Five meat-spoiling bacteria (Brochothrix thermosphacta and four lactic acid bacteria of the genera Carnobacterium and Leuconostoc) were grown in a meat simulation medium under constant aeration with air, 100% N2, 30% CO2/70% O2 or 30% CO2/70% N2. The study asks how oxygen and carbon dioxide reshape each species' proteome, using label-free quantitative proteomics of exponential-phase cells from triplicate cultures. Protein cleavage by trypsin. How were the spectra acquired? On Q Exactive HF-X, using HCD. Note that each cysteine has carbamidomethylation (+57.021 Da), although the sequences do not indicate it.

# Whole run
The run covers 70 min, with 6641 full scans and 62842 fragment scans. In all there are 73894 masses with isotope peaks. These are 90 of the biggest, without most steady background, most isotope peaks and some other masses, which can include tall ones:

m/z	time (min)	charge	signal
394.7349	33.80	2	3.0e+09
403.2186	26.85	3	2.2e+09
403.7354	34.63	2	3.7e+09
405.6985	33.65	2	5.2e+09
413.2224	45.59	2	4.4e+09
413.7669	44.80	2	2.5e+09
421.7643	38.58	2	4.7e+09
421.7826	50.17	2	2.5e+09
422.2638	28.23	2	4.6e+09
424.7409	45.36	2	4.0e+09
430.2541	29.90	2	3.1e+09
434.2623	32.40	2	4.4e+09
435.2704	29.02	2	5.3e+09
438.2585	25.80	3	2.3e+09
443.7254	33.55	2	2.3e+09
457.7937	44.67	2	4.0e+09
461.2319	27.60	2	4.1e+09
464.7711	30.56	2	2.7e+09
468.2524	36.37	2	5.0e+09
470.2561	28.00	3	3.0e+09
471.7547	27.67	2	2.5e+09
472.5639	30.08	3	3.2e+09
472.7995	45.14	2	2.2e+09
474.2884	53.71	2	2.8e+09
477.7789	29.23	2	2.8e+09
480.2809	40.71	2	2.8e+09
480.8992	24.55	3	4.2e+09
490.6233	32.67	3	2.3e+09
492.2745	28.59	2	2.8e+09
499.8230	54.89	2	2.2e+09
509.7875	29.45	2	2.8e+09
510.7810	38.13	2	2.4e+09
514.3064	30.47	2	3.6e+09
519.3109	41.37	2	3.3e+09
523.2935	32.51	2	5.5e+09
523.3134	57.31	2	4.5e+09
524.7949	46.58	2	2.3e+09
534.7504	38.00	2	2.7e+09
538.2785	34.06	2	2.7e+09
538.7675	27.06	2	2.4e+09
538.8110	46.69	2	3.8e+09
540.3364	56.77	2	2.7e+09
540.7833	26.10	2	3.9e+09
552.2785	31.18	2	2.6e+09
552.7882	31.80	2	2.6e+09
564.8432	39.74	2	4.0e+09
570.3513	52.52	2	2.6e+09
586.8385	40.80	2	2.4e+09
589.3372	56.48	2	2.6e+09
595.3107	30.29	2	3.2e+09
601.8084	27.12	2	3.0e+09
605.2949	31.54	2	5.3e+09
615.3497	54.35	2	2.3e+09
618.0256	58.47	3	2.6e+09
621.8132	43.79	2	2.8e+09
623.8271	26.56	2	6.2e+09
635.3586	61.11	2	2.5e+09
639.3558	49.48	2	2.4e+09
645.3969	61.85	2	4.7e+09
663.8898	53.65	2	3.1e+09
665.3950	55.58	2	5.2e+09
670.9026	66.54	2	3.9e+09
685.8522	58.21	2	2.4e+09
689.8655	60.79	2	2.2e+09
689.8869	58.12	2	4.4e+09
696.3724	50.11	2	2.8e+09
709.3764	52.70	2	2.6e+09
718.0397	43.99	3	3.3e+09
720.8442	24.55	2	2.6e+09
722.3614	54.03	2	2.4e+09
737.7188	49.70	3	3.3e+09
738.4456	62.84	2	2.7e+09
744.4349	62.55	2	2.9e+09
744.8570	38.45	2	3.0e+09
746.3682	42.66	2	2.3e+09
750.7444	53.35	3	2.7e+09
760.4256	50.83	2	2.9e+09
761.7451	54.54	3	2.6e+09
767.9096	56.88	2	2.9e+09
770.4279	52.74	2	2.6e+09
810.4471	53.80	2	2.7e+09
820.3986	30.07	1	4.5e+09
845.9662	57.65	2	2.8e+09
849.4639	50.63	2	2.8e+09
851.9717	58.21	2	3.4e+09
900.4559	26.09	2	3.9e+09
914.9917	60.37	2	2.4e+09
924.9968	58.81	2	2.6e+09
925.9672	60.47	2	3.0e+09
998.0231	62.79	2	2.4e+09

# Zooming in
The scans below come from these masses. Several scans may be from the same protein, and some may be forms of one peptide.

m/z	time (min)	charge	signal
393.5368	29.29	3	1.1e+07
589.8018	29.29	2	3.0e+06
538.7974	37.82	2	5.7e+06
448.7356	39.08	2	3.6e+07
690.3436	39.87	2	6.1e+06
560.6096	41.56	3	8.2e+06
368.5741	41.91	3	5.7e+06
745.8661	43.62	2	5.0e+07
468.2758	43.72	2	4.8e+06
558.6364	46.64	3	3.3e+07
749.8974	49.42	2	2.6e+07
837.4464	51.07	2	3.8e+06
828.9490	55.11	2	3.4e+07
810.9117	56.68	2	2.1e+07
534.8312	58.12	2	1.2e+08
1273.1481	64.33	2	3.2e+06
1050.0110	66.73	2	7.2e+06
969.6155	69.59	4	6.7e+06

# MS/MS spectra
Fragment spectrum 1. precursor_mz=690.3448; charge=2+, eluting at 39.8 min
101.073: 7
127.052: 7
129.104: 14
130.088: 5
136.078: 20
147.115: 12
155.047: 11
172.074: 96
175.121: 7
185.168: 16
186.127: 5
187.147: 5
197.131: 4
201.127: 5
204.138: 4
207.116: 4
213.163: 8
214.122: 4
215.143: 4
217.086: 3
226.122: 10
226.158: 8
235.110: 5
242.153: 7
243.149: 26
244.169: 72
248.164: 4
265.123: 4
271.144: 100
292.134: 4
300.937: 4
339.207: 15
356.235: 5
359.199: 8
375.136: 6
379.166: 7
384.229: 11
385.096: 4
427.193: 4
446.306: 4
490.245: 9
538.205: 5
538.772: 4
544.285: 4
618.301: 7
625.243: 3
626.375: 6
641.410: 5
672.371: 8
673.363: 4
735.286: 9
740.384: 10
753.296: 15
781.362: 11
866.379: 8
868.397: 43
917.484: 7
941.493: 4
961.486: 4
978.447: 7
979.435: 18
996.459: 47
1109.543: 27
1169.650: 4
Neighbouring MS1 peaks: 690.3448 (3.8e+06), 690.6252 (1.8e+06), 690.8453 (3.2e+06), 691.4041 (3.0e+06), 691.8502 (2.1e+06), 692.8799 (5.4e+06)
Interpretation: GNVIQSYQMDPK
Confidence: very high
Source protein: MFS transporter (RAK27_15415, A0AAW9JWN6)
Explained peaks:
147.115 y1
244.169 y2
359.199 y3
618.301 y5
781.362 y6
868.397 y7
996.459 y8
1109.543 y9
172.074 b2
271.144 b3
384.229 b4
129.104 y1-H2O
130.088 y1-NH3
226.158 y2-H2O
978.447 y8-H2O
979.435 y8-NH3
155.047 b2-NH3
243.149 a3
356.235 a4
185.168 int(VI-CO)
186.127 int(NV-CO)
213.163 int(VI)
214.122 int(NV)
242.153 int(IQ)
292.134 int(YQ)
375.136 int(QMD)
379.166 int(QSY)
538.205 int(YQMD)
101.073 imm(Q)
136.078 imm(Y)

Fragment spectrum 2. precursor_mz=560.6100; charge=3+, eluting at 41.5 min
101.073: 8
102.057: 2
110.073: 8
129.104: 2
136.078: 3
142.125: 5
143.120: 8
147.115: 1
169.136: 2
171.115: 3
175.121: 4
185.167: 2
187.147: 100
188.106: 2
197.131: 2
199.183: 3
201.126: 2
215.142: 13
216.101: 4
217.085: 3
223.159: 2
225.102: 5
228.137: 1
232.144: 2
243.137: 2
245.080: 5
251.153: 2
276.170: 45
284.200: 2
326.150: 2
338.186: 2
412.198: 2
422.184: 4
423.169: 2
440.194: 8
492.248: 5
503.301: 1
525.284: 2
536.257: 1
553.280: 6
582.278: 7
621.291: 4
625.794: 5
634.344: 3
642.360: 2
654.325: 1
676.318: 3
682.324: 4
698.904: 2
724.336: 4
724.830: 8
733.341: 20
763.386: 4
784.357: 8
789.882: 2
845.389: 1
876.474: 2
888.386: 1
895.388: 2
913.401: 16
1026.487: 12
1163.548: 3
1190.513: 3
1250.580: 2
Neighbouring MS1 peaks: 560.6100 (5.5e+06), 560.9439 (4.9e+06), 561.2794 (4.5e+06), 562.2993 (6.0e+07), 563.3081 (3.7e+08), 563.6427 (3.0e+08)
Interpretation: no reliable match

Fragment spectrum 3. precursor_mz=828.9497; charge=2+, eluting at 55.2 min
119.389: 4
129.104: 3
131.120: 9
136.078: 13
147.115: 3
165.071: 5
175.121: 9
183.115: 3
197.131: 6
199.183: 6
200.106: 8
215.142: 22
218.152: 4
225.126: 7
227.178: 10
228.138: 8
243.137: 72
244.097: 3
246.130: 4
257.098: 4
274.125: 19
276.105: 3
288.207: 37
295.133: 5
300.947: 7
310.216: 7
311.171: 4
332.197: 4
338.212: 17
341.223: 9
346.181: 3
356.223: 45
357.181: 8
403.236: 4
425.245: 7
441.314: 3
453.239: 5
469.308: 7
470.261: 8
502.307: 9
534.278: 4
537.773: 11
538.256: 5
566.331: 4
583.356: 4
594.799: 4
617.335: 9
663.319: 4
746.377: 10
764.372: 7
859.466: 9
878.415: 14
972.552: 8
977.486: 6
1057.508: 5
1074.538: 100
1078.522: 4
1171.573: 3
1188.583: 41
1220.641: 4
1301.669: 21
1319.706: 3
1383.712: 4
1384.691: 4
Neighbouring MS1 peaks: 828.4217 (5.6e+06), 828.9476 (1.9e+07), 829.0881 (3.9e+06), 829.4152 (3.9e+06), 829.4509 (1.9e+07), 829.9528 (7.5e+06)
Interpretation: ELILNPVNTEMDIR
Confidence: very high
Source protein: Thymidylate kinase (tmk, A0AAW9JV13)
Explained peaks:
175.121 y1
288.207 y2
403.236 y3
534.278 y4
663.319 y5
764.372 y6
878.415 y7
977.486 y8
1074.538 y9
537.773 y9^2+
1188.583 y10
594.799 y10^2+
1301.669 y11
243.137 b2
356.223 b3
469.308 b4
583.356 b5
1057.508 y9-NH3
225.126 b2-H2O
338.212 b3-H2O
566.331 b5-NH3
215.142 a2
441.314 a4
197.131 int(PV)
199.183 int(LI-CO)
227.178 int(LI)
228.138 int(LN)
341.223 int(ILN)

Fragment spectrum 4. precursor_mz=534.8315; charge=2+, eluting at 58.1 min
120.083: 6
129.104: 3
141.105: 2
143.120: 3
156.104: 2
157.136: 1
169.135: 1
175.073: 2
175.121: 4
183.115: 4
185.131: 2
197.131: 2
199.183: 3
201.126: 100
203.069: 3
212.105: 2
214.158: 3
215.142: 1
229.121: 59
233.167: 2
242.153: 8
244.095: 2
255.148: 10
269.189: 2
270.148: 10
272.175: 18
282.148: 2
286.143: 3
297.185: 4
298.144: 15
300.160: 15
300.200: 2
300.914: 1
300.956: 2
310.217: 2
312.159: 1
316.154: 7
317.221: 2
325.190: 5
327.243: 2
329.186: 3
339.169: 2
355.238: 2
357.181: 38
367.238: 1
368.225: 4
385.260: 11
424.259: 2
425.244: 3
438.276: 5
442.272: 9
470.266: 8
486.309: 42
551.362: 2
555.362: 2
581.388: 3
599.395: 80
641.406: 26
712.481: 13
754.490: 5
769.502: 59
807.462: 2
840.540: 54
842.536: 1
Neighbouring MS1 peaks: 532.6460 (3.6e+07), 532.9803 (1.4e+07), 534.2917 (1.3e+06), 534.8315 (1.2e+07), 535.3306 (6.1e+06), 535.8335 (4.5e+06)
Interpretation: DLAGILTIPR
Confidence: very high
Source protein: Sugar-phosphatase (yidA, A0AAW9JZ61)
Explained peaks:
175.121 y1
272.175 y2
385.260 y3
486.309 y4
599.395 y5
300.200 y5^2+
712.481 y6
769.502 y7
840.540 y8
229.121 b2
300.160 b3
357.181 b4
470.266 b5
255.148 y2-NH3
581.388 y5-H2O
282.148 b3-H2O
339.169 b4-H2O
201.126 a2
329.186 a4
442.272 a5
157.136 int(LA-CO)
185.131 int(LA)
197.131 int(LT-H2O)
215.142 int(LT)
242.153 int(LAG)
355.238 int(LAGI)
Further peaks fit a co-eluting peptide: DSLIPNLLGK/2 at m/z 535.32, with b2 203.069, b3 316.154, y3 317.221, y6 641.406, y7 754.490

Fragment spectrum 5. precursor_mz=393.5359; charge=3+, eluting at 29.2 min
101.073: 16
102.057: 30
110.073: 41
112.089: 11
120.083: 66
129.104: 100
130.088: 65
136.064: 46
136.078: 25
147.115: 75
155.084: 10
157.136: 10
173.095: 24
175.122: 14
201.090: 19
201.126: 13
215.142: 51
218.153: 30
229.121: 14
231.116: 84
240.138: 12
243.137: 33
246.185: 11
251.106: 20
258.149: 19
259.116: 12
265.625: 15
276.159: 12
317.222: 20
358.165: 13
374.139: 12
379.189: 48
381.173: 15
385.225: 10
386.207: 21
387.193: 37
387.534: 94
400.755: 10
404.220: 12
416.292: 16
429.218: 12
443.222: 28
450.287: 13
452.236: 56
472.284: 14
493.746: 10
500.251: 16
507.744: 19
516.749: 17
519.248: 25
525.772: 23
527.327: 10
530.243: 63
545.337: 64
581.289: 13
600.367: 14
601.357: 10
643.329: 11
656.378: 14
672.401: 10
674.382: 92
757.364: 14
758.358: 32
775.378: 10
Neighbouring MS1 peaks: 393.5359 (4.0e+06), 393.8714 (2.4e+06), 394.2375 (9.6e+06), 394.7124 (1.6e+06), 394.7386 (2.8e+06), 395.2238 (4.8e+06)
Interpretation: QFDRLDQEK
Confidence: very high
Source protein: Thymidylate kinase (tmk, A0AAW9JV13)
Explained peaks:
147.115 y1
276.159 y2
404.220 y3
519.248 y4
452.236 y7^2+
525.772 y8^2+
775.378 b6
516.749 b8^2+
129.104 y1-H2O
130.088 y1-NH3
258.149 y2-H2O
386.207 y3-H2O
387.193 y3-NH3
374.139 b3-NH3
530.243 b4-NH3
265.625 b4-NH3^2+
643.329 b5-NH3
758.358 b6-NH3
379.189 b6-H2O^2+
443.222 b7-H2O^2+
507.744 b8-H2O^2+
101.073 a1
387.534 p-H2O^3+
201.126 int(LD-CO)
229.121 int(LD)
385.225 int(DRL)
500.251 int(DRLD)
102.057 imm(E)
112.089 imm(R-NH3)
120.083 imm(F)

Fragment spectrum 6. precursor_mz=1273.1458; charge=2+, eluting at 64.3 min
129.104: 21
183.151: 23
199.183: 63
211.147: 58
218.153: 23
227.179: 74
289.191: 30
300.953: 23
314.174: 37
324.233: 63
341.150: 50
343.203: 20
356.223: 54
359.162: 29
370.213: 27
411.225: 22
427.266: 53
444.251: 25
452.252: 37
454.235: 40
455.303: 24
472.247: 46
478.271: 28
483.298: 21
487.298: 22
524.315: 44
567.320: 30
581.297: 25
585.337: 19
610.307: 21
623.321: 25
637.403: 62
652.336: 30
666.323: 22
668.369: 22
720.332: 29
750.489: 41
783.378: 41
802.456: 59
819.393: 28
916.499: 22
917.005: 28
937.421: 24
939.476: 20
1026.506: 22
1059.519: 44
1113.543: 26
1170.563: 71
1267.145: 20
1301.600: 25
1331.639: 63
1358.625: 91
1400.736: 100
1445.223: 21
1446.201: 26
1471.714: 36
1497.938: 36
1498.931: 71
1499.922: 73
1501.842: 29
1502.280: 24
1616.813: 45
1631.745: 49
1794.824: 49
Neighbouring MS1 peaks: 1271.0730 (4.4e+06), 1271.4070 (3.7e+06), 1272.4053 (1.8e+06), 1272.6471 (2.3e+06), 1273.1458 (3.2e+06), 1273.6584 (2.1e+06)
Interpretation: LIEAPLIYCLGMGSSGVMAEYAAK via the M+1 peak
Confidence: very high
Source protein: MurR/RpiR family transcriptional regulator (RAK27_01625, A0AAW9JRZ2)
Explained peaks:
218.153 y2
289.191 y3
452.252 y4
581.297 y5
652.336 y6
783.378 y7
939.476 y9
1026.506 y10
1113.543 y11
1170.563 y12
1301.600 y13
1358.625 y14
1471.714 y15
1631.745 y16
1794.824 y17
1059.519 y20^2+
227.179 b2
356.223 b3
427.266 b4
524.315 b5
637.403 b6
750.489 b7
129.104 y1-H2O
199.183 a2
314.174 int(IEA)
324.233 int(PLI)
487.298 int(PLIY)

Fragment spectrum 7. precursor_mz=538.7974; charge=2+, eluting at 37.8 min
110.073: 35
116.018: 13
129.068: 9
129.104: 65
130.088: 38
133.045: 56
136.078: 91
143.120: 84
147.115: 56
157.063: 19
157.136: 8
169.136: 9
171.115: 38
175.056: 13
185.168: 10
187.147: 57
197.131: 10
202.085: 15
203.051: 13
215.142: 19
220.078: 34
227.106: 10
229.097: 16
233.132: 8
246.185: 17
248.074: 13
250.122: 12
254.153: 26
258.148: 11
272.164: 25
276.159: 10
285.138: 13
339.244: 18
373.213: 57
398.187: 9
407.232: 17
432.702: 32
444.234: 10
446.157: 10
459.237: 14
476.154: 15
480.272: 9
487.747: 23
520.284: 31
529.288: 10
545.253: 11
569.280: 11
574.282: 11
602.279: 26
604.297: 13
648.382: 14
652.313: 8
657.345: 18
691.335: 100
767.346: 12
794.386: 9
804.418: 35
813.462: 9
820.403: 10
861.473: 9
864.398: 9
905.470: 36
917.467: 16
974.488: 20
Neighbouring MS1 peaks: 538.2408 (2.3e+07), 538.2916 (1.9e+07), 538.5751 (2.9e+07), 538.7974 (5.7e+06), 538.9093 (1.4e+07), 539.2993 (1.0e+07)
Interpretation: GLTLSNDEVK via the M+1 peak
Confidence: very high
Source protein: PC4/YdbC family ssDNA-binding protein (RAK27_17125, A0AAW9K856)
Explained peaks:
147.115 y1
246.185 y2
604.297 y5
691.335 y6
804.418 y7
905.470 y8
171.115 b2
272.164 b3
129.104 y1-H2O
130.088 y1-NH3
444.234 y8-H2O^2+
254.153 b3-H2O
143.120 a2
529.288 p-H2O^2+
446.157 int(SNDE)

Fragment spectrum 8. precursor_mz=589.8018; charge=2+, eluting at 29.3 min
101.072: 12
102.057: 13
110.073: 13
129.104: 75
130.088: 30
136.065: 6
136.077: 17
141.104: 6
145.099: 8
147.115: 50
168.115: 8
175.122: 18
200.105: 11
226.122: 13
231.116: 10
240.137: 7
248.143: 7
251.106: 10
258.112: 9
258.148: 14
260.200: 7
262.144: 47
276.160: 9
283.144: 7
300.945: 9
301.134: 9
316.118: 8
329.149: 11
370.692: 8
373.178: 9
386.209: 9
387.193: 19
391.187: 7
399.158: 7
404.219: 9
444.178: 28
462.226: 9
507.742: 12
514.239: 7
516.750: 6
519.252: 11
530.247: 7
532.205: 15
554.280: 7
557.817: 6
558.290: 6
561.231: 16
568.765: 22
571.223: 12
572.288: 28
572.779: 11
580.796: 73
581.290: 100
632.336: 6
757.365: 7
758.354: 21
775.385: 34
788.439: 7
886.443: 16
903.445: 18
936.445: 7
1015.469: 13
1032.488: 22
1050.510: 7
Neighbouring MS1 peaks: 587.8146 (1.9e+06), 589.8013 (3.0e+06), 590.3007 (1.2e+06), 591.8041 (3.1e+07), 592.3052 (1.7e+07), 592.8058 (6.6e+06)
The same neutral mass as scan 5, in a different charge state and at about the same time. Shared peaks include that scan's b6, b8^2+, y1, y2, y3 and y4.
Interpretation: QFDRLDQEK
Confidence: very high
Source protein: Thymidylate kinase (tmk, A0AAW9JV13)
Explained peaks:
147.115 y1
276.160 y2
404.219 y3
519.252 y4
632.336 y5
788.439 y6
775.385 b6
903.445 b7
1032.488 b8
516.750 b8^2+
129.104 y1-H2O
130.088 y1-NH3
258.148 y2-H2O
386.209 y3-H2O
387.193 y3-NH3
886.443 y7-NH3
530.247 b4-NH3
758.354 b6-NH3
1015.469 b8-NH3
507.742 b8-H2O^2+
101.072 a1
248.143 a2
580.796 p-H2O^2+
581.290 p-NH3^2+
258.112 int(QE)
102.057 imm(E)

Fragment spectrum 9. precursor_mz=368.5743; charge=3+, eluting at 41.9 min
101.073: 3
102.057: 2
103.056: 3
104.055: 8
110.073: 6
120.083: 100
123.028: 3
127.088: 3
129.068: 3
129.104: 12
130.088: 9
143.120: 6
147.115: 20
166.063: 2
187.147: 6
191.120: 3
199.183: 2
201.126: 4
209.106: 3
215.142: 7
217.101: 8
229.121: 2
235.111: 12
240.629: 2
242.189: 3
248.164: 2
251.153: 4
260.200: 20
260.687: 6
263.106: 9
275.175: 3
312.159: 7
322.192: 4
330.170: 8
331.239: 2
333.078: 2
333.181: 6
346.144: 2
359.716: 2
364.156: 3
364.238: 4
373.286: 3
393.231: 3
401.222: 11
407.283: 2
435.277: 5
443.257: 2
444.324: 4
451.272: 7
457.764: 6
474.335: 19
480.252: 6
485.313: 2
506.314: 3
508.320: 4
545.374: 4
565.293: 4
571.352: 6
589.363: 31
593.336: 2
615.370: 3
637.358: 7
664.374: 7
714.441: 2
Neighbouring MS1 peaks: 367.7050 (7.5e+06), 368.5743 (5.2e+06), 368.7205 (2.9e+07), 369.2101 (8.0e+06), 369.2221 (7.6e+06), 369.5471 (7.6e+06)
Interpretation: IAHAILPIAGK
Confidence: high
Source protein: MIP/aquaporin family protein (RAK27_15360, A0AAW9JTZ9)
Explained peaks:
147.115 y1
275.175 y3
485.313 y5
322.192 b3
393.231 b4
506.314 b5
129.104 y1-H2O
130.088 y1-NH3
110.073 imm(H)

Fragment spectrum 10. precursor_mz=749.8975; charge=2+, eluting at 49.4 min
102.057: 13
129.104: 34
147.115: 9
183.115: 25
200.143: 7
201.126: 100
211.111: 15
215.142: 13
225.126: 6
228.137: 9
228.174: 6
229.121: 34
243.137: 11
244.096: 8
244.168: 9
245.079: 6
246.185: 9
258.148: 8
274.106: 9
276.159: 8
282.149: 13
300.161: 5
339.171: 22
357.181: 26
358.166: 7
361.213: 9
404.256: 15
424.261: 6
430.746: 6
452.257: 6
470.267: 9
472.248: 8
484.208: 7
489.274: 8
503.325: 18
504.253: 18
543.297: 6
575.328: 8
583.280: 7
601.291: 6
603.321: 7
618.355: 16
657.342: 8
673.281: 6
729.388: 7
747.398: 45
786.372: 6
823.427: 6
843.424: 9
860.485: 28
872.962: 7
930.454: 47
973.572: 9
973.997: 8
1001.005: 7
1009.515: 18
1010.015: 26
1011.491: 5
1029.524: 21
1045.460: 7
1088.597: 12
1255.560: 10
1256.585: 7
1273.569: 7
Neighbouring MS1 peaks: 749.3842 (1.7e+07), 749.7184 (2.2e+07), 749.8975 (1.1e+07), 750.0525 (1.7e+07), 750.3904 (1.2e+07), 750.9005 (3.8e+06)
Interpretation: ELNLVSWNGNQPK
Confidence: very high
Source protein: PC4/YdbC family ssDNA-binding protein (RAK27_17125, A0AAW9K856)
Explained peaks:
147.115 y1
244.168 y2
543.297 y5
657.342 y6
843.424 y7
930.454 y8
1029.524 y9
243.137 b2
357.181 b3
470.267 b4
129.104 y1-H2O
225.126 b2-H2O
339.171 b3-H2O
452.257 b4-H2O
102.057 a1
215.142 a2

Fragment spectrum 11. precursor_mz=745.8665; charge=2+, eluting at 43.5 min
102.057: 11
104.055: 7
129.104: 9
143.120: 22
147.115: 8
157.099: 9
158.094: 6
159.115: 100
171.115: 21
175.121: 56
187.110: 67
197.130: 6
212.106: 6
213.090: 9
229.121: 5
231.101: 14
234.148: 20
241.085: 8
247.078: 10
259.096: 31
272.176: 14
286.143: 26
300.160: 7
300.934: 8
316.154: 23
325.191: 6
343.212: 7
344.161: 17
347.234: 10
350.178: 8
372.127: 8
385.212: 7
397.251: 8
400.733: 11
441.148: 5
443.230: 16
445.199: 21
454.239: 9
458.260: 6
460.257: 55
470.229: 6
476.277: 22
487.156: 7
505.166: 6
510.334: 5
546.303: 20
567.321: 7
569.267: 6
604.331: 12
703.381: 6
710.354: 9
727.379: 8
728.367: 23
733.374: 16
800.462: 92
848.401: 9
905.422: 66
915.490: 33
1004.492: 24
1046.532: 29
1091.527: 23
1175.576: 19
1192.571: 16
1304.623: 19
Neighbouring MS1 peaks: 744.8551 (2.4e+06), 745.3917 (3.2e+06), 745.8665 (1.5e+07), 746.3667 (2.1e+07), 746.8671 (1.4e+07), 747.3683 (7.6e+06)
Interpretation: SVEEMDPNIEISK
Confidence: very high
Source protein: Sugar-phosphatase (yidA, A0AAW9JZ61)
Explained peaks:
147.115 y1
234.148 y2
347.234 y3
476.277 y4
800.462 y7
400.733 y7^2+
915.490 y8
1046.532 y9
1175.576 y10
1304.623 y11
187.110 b2
316.154 b3
445.199 b4
129.104 y1-H2O
159.115 a2
212.106 int(PN)
213.090 int(DP)
229.121 int(VE)
231.101 int(EE-CO)
241.085 int(EE-H2O)
247.078 int(MD)
259.096 int(EE)
325.191 int(PNI)
454.239 int(PNIE)
505.166 int(EEMD)
567.321 int(PNIEI)
102.057 imm(E)
104.055 imm(M)
Further peaks fit a co-eluting peptide: GLETSVGDEGGFAPR/2 at m/z 746.36, with b2 171.115, y1 175.121, y2 272.176, b3 300.160, y3 343.212, y6 604.331, y7 733.374, y8 848.401, y9 905.422, y10 1004.492, y11 1091.527, y12 1192.571

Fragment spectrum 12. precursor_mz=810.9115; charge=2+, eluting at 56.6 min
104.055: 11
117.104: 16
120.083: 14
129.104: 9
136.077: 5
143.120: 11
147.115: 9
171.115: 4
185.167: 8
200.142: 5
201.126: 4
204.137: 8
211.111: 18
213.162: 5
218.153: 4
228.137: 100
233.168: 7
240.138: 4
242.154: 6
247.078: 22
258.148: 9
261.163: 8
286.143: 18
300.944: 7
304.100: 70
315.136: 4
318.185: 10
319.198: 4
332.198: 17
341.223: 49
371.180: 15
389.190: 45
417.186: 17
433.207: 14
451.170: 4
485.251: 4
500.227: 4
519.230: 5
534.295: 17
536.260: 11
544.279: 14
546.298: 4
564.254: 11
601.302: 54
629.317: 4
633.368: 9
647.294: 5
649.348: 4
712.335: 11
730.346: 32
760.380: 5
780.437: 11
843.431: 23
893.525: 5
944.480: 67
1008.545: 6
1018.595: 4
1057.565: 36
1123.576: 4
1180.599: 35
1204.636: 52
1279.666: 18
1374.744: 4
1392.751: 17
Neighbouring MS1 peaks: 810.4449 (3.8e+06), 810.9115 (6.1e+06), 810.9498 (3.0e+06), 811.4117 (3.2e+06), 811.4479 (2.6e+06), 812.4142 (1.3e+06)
Interpretation: MDGIFITIEGPDGAGK
Confidence: very high
Source protein: Thymidylate kinase (tmk, A0AAW9JV13)
Explained peaks:
147.115 y1
204.137 y2
332.198 y4
544.279 y6
601.302 y7
730.346 y8
843.431 y9
944.480 y10
1057.565 y11
1204.636 y12
1374.744 y14
247.078 b2
304.100 b3
417.186 b4
564.254 b5
129.104 y1-H2O
258.148 y3-NH3
712.335 y8-H2O
760.380 b7-H2O
389.190 a4
536.260 a5
143.120 int(GI-CO)
171.115 int(GI)
233.168 int(IF-CO)
261.163 int(IF)
286.143 int(DGI)
318.185 int(GIF)
104.055 imm(M)
120.083 imm(F)
Further peaks fit a co-eluting peptide: VQLVGDDLFVTNTAK/2 at m/z 810.45, with y2 218.153, b2 228.137, b3 341.223, y5 534.295, y6 633.368, y7 780.437, y8 893.525, y9 1008.545, y10 1123.576, y11 1180.599, y12 1279.666, y13 1392.751

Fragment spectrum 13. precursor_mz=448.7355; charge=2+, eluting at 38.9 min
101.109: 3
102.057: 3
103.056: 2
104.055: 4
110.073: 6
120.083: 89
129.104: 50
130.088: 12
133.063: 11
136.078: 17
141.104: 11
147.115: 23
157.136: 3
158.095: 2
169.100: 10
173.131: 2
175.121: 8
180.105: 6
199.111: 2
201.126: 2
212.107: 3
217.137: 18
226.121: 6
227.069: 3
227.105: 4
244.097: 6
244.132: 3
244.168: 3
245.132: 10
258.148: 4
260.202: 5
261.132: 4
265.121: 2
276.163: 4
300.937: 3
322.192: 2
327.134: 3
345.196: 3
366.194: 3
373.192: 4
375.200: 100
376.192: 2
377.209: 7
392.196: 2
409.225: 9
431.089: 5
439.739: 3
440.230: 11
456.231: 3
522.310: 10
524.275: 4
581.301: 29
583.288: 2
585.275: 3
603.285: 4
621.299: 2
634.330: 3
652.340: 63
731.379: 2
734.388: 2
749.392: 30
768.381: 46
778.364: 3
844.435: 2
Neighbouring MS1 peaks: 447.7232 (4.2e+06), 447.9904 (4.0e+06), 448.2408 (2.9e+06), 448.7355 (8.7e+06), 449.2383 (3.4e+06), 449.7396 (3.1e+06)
Interpretation: FPAGFTEK
Confidence: very high
Source protein: Sugar-phosphatase (yidA, A0AAW9JZ61)
Explained peaks:
147.115 y1
276.163 y2
377.209 y3
524.275 y4
581.301 y5
652.340 y6
749.392 y7
375.200 y7^2+
245.132 b2
373.192 b4
129.104 y1-H2O
130.088 y1-NH3
258.148 y2-H2O
634.330 y6-H2O
731.379 y7-H2O
366.194 y7-H2O^2+
217.137 a2
345.196 a4
141.104 int(PA-CO)
169.100 int(PA)
226.121 int(PAG)
603.285 int(PAGFTE)
101.109 imm(K)
102.057 imm(E)
120.083 imm(F)

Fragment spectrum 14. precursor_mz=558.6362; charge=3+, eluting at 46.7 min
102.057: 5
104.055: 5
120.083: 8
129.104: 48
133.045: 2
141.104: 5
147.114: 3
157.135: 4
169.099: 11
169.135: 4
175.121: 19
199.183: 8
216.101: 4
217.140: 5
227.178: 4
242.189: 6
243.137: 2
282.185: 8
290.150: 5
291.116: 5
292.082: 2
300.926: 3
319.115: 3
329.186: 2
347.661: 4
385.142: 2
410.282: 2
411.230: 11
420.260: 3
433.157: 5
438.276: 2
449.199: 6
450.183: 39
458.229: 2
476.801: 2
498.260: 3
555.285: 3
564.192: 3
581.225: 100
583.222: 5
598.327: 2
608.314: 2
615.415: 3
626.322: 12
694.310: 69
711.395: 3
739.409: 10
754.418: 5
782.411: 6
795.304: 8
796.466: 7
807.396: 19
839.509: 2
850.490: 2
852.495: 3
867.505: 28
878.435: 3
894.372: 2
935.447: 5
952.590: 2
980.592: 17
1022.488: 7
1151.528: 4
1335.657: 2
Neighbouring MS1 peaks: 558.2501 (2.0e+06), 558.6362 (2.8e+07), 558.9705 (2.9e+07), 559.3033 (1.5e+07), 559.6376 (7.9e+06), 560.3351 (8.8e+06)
Interpretation: IKPALESGALLMCDR
Confidence: very high
Source protein: Thymidylate kinase (tmk, A0AAW9JV13)
Explained peaks:
175.121 y1
290.150 y2
450.183 y3
581.225 y4
291.116 y4^2+
694.310 y5
347.661 y5^2+
807.396 y6
878.435 y7
935.447 y8
1022.488 y9
1151.528 y10
1335.657 y12
242.189 b2
410.282 b4
796.466 b8
867.505 b9
980.592 b10
433.157 y3-NH3
564.192 y4-NH3
839.509 a9
952.590 a10
141.104 int(PA-CO)
169.099 int(PA)
199.183 int(LL-CO)
216.101 int(SGA)
227.178 int(LL)
243.137 int(LE)
282.185 int(PAL)
292.082 int(MC)
329.186 int(SGAL)
411.230 int(PALE)
498.260 int(PALES)
555.285 int(PALESG)
102.057 imm(E)
104.055 imm(M)
133.045 imm(C(cam))

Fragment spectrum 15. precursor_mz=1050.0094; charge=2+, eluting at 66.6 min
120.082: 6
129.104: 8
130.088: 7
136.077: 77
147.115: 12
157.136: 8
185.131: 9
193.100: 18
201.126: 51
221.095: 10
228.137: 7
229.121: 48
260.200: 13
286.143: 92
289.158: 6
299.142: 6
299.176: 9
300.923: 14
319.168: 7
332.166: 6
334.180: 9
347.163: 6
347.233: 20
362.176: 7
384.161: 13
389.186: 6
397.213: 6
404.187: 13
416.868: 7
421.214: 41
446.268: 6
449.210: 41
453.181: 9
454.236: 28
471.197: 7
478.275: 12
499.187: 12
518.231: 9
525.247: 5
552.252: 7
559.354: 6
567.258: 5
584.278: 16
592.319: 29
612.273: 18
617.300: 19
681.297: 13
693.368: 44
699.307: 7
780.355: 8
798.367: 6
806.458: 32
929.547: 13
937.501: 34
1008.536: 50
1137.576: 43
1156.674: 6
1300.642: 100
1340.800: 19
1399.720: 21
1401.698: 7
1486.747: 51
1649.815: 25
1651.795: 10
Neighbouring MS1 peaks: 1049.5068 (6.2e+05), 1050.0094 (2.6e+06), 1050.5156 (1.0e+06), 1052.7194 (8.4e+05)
Interpretation: DIGYYSVYEAMLTNMSLK via the M+1 peak
Confidence: very high
Source protein: Sugar-phosphatase (yidA, A0AAW9JZ61)
Explained peaks:
147.115 y1
260.200 y2
347.233 y3
478.275 y4
592.319 y5
693.368 y6
806.458 y7
937.501 y8
1008.536 y9
1137.576 y10
1300.642 y11
1399.720 y12
1486.747 y13
1649.815 y14
229.121 b2
286.143 b3
449.210 b4
612.273 b5
699.307 b6
129.104 y1-H2O
130.088 y1-NH3
681.297 b6-H2O
201.126 a2
421.214 a4
584.278 a5
193.100 int(GY-CO)
221.095 int(GY)
332.166 int(MSL)
334.180 int(IGY)
384.161 int(GYY)
471.197 int(GYYS)
136.077 imm(Y)

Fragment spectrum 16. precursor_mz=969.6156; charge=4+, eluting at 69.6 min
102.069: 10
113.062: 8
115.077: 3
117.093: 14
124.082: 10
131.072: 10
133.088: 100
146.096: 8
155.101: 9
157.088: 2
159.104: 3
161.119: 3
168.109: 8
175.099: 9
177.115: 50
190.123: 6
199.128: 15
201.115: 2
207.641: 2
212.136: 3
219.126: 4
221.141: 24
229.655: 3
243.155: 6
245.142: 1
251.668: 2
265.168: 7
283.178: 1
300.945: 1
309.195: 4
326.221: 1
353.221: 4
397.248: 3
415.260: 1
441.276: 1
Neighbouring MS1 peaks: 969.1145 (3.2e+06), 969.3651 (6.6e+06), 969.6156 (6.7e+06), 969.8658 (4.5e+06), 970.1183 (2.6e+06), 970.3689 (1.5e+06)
Interpretation: unassigned

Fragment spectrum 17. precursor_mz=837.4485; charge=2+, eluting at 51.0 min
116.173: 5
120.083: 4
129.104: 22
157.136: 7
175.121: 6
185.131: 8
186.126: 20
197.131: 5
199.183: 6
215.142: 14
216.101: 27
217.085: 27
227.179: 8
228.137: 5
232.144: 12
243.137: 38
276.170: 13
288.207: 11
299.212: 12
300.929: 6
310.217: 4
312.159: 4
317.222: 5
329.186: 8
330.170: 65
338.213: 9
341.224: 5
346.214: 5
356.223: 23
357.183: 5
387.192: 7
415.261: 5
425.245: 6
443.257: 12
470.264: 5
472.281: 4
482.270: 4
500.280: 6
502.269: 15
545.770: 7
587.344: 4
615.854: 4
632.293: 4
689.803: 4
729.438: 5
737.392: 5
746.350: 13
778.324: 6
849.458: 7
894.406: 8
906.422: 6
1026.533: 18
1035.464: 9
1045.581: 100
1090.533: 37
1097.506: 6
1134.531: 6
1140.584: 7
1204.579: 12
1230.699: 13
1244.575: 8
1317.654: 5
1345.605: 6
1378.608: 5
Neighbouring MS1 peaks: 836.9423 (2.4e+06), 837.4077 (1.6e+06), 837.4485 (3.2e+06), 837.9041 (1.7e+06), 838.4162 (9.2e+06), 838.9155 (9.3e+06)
Interpretation: ELILNPVNTEM[Oxidation]DIR via the M+1 peak
Confidence: very high
Source protein: Thymidylate kinase (tmk, A0AAW9JV13)
Explained peaks:
175.121 y1
288.207 y2
894.406 y7
1090.533 y9
545.770 y9^2+
1204.579 y10
1317.654 y11
243.137 b2
356.223 b3
1026.533 y9-CH4SO
1140.584 y10-CH4SO
338.213 b3-H2O
215.142 a2
341.224 int(ILN)

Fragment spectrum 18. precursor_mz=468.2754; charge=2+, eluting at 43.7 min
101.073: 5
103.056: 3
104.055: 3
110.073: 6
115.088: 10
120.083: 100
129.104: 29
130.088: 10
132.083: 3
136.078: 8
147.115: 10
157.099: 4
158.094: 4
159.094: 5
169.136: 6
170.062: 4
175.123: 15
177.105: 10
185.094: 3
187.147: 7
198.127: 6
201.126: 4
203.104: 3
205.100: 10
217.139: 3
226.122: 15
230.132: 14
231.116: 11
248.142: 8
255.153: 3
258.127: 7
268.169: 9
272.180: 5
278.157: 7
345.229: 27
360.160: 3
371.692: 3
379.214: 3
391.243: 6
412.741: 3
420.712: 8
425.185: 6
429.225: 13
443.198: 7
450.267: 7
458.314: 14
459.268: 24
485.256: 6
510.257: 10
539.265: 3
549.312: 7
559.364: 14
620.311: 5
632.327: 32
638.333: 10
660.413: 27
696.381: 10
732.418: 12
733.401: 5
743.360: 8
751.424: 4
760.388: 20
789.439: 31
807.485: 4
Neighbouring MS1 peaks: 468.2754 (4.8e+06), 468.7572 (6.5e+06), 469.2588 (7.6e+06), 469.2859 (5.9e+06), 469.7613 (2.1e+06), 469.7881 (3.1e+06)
Interpretation: QFTTIGLR
Confidence: high
Source protein: MurR/RpiR family transcriptional regulator (RAK27_01625, A0AAW9JRZ2)
Explained peaks:
175.123 y1
345.229 y3
458.314 y4
559.364 y5
660.413 y6
807.485 y7
158.094 y1-NH3
258.127 b2-H2O
360.160 b3-NH3
101.073 a1
248.142 a2
459.268 p-H2O^2+
120.083 imm(F)

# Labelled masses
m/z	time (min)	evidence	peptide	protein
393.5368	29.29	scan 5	QFDRLDQEK	tmk
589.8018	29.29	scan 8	QFDRLDQEK	tmk
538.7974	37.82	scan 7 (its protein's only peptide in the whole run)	GLTLSNDEVK via the M+1 peak	PC4/YdbC family ssDNA-binding protein (A0AAW9K856) (rests on one peptide)
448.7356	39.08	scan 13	FPAGFTEK	yidA
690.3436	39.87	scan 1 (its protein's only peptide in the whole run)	GNVIQSYQMDPK	MFS transporter (A0AAW9JWN6) (rests on one peptide)
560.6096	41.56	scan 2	unassigned	-
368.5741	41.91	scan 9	IAHAILPIAGK	MIP/aquaporin family protein (A0AAW9JTZ9)
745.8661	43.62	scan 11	SVEEMDPNIEISK	yidA
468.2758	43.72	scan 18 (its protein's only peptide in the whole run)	QFTTIGLR	MurR/RpiR family transcriptional regulator (A0AAW9JRZ2) (rests on one peptide)
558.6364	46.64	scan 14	IKPALESGALLMCDR	tmk
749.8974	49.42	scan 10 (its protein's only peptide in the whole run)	ELNLVSWNGNQPK	PC4/YdbC family ssDNA-binding protein (A0AAW9K856) (rests on one peptide)
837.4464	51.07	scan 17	ELILNPVNTEM[Oxidation]DIR via the M+1 peak	tmk
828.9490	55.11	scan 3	ELILNPVNTEMDIR	tmk
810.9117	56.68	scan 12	MDGIFITIEGPDGAGK	tmk
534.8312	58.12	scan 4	DLAGILTIPR	yidA
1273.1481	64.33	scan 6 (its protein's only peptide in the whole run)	LIEAPLIYCLGMGSSGVMAEYAAK via the M+1 peak	MurR/RpiR family transcriptional regulator (A0AAW9JRZ2) (rests on one peptide)
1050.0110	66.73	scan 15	DIGYYSVYEAMLTNMSLK via the M+1 peak	yidA
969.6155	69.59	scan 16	unassigned	-

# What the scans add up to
- Scans 3, 5, 8, 12, 14 and 17: 4 peptides of Thymidylate kinase (tmk, A0AAW9JV13). These scans cover residues 1-16, 52-65, 83-97 and 155-163 of its 215 residues.
- Scans 4, 11, 13 and 15: 4 peptides of Sugar-phosphatase (yidA, A0AAW9JZ61). These scans cover residues 121-138, 141-153, 170-177 and 203-212 of its 269 residues.
- Scans 6 and 18: 2 peptides of MurR/RpiR family transcriptional regulator (RAK27_01625, A0AAW9JRZ2). These scans cover residues 107-138 of its 254 residues.
- Scans 7 and 10: 2 peptides of PC4/YdbC family ssDNA-binding protein (RAK27_17125, A0AAW9K856). These scans cover residues 26-38 and 54-63 of its 74 residues.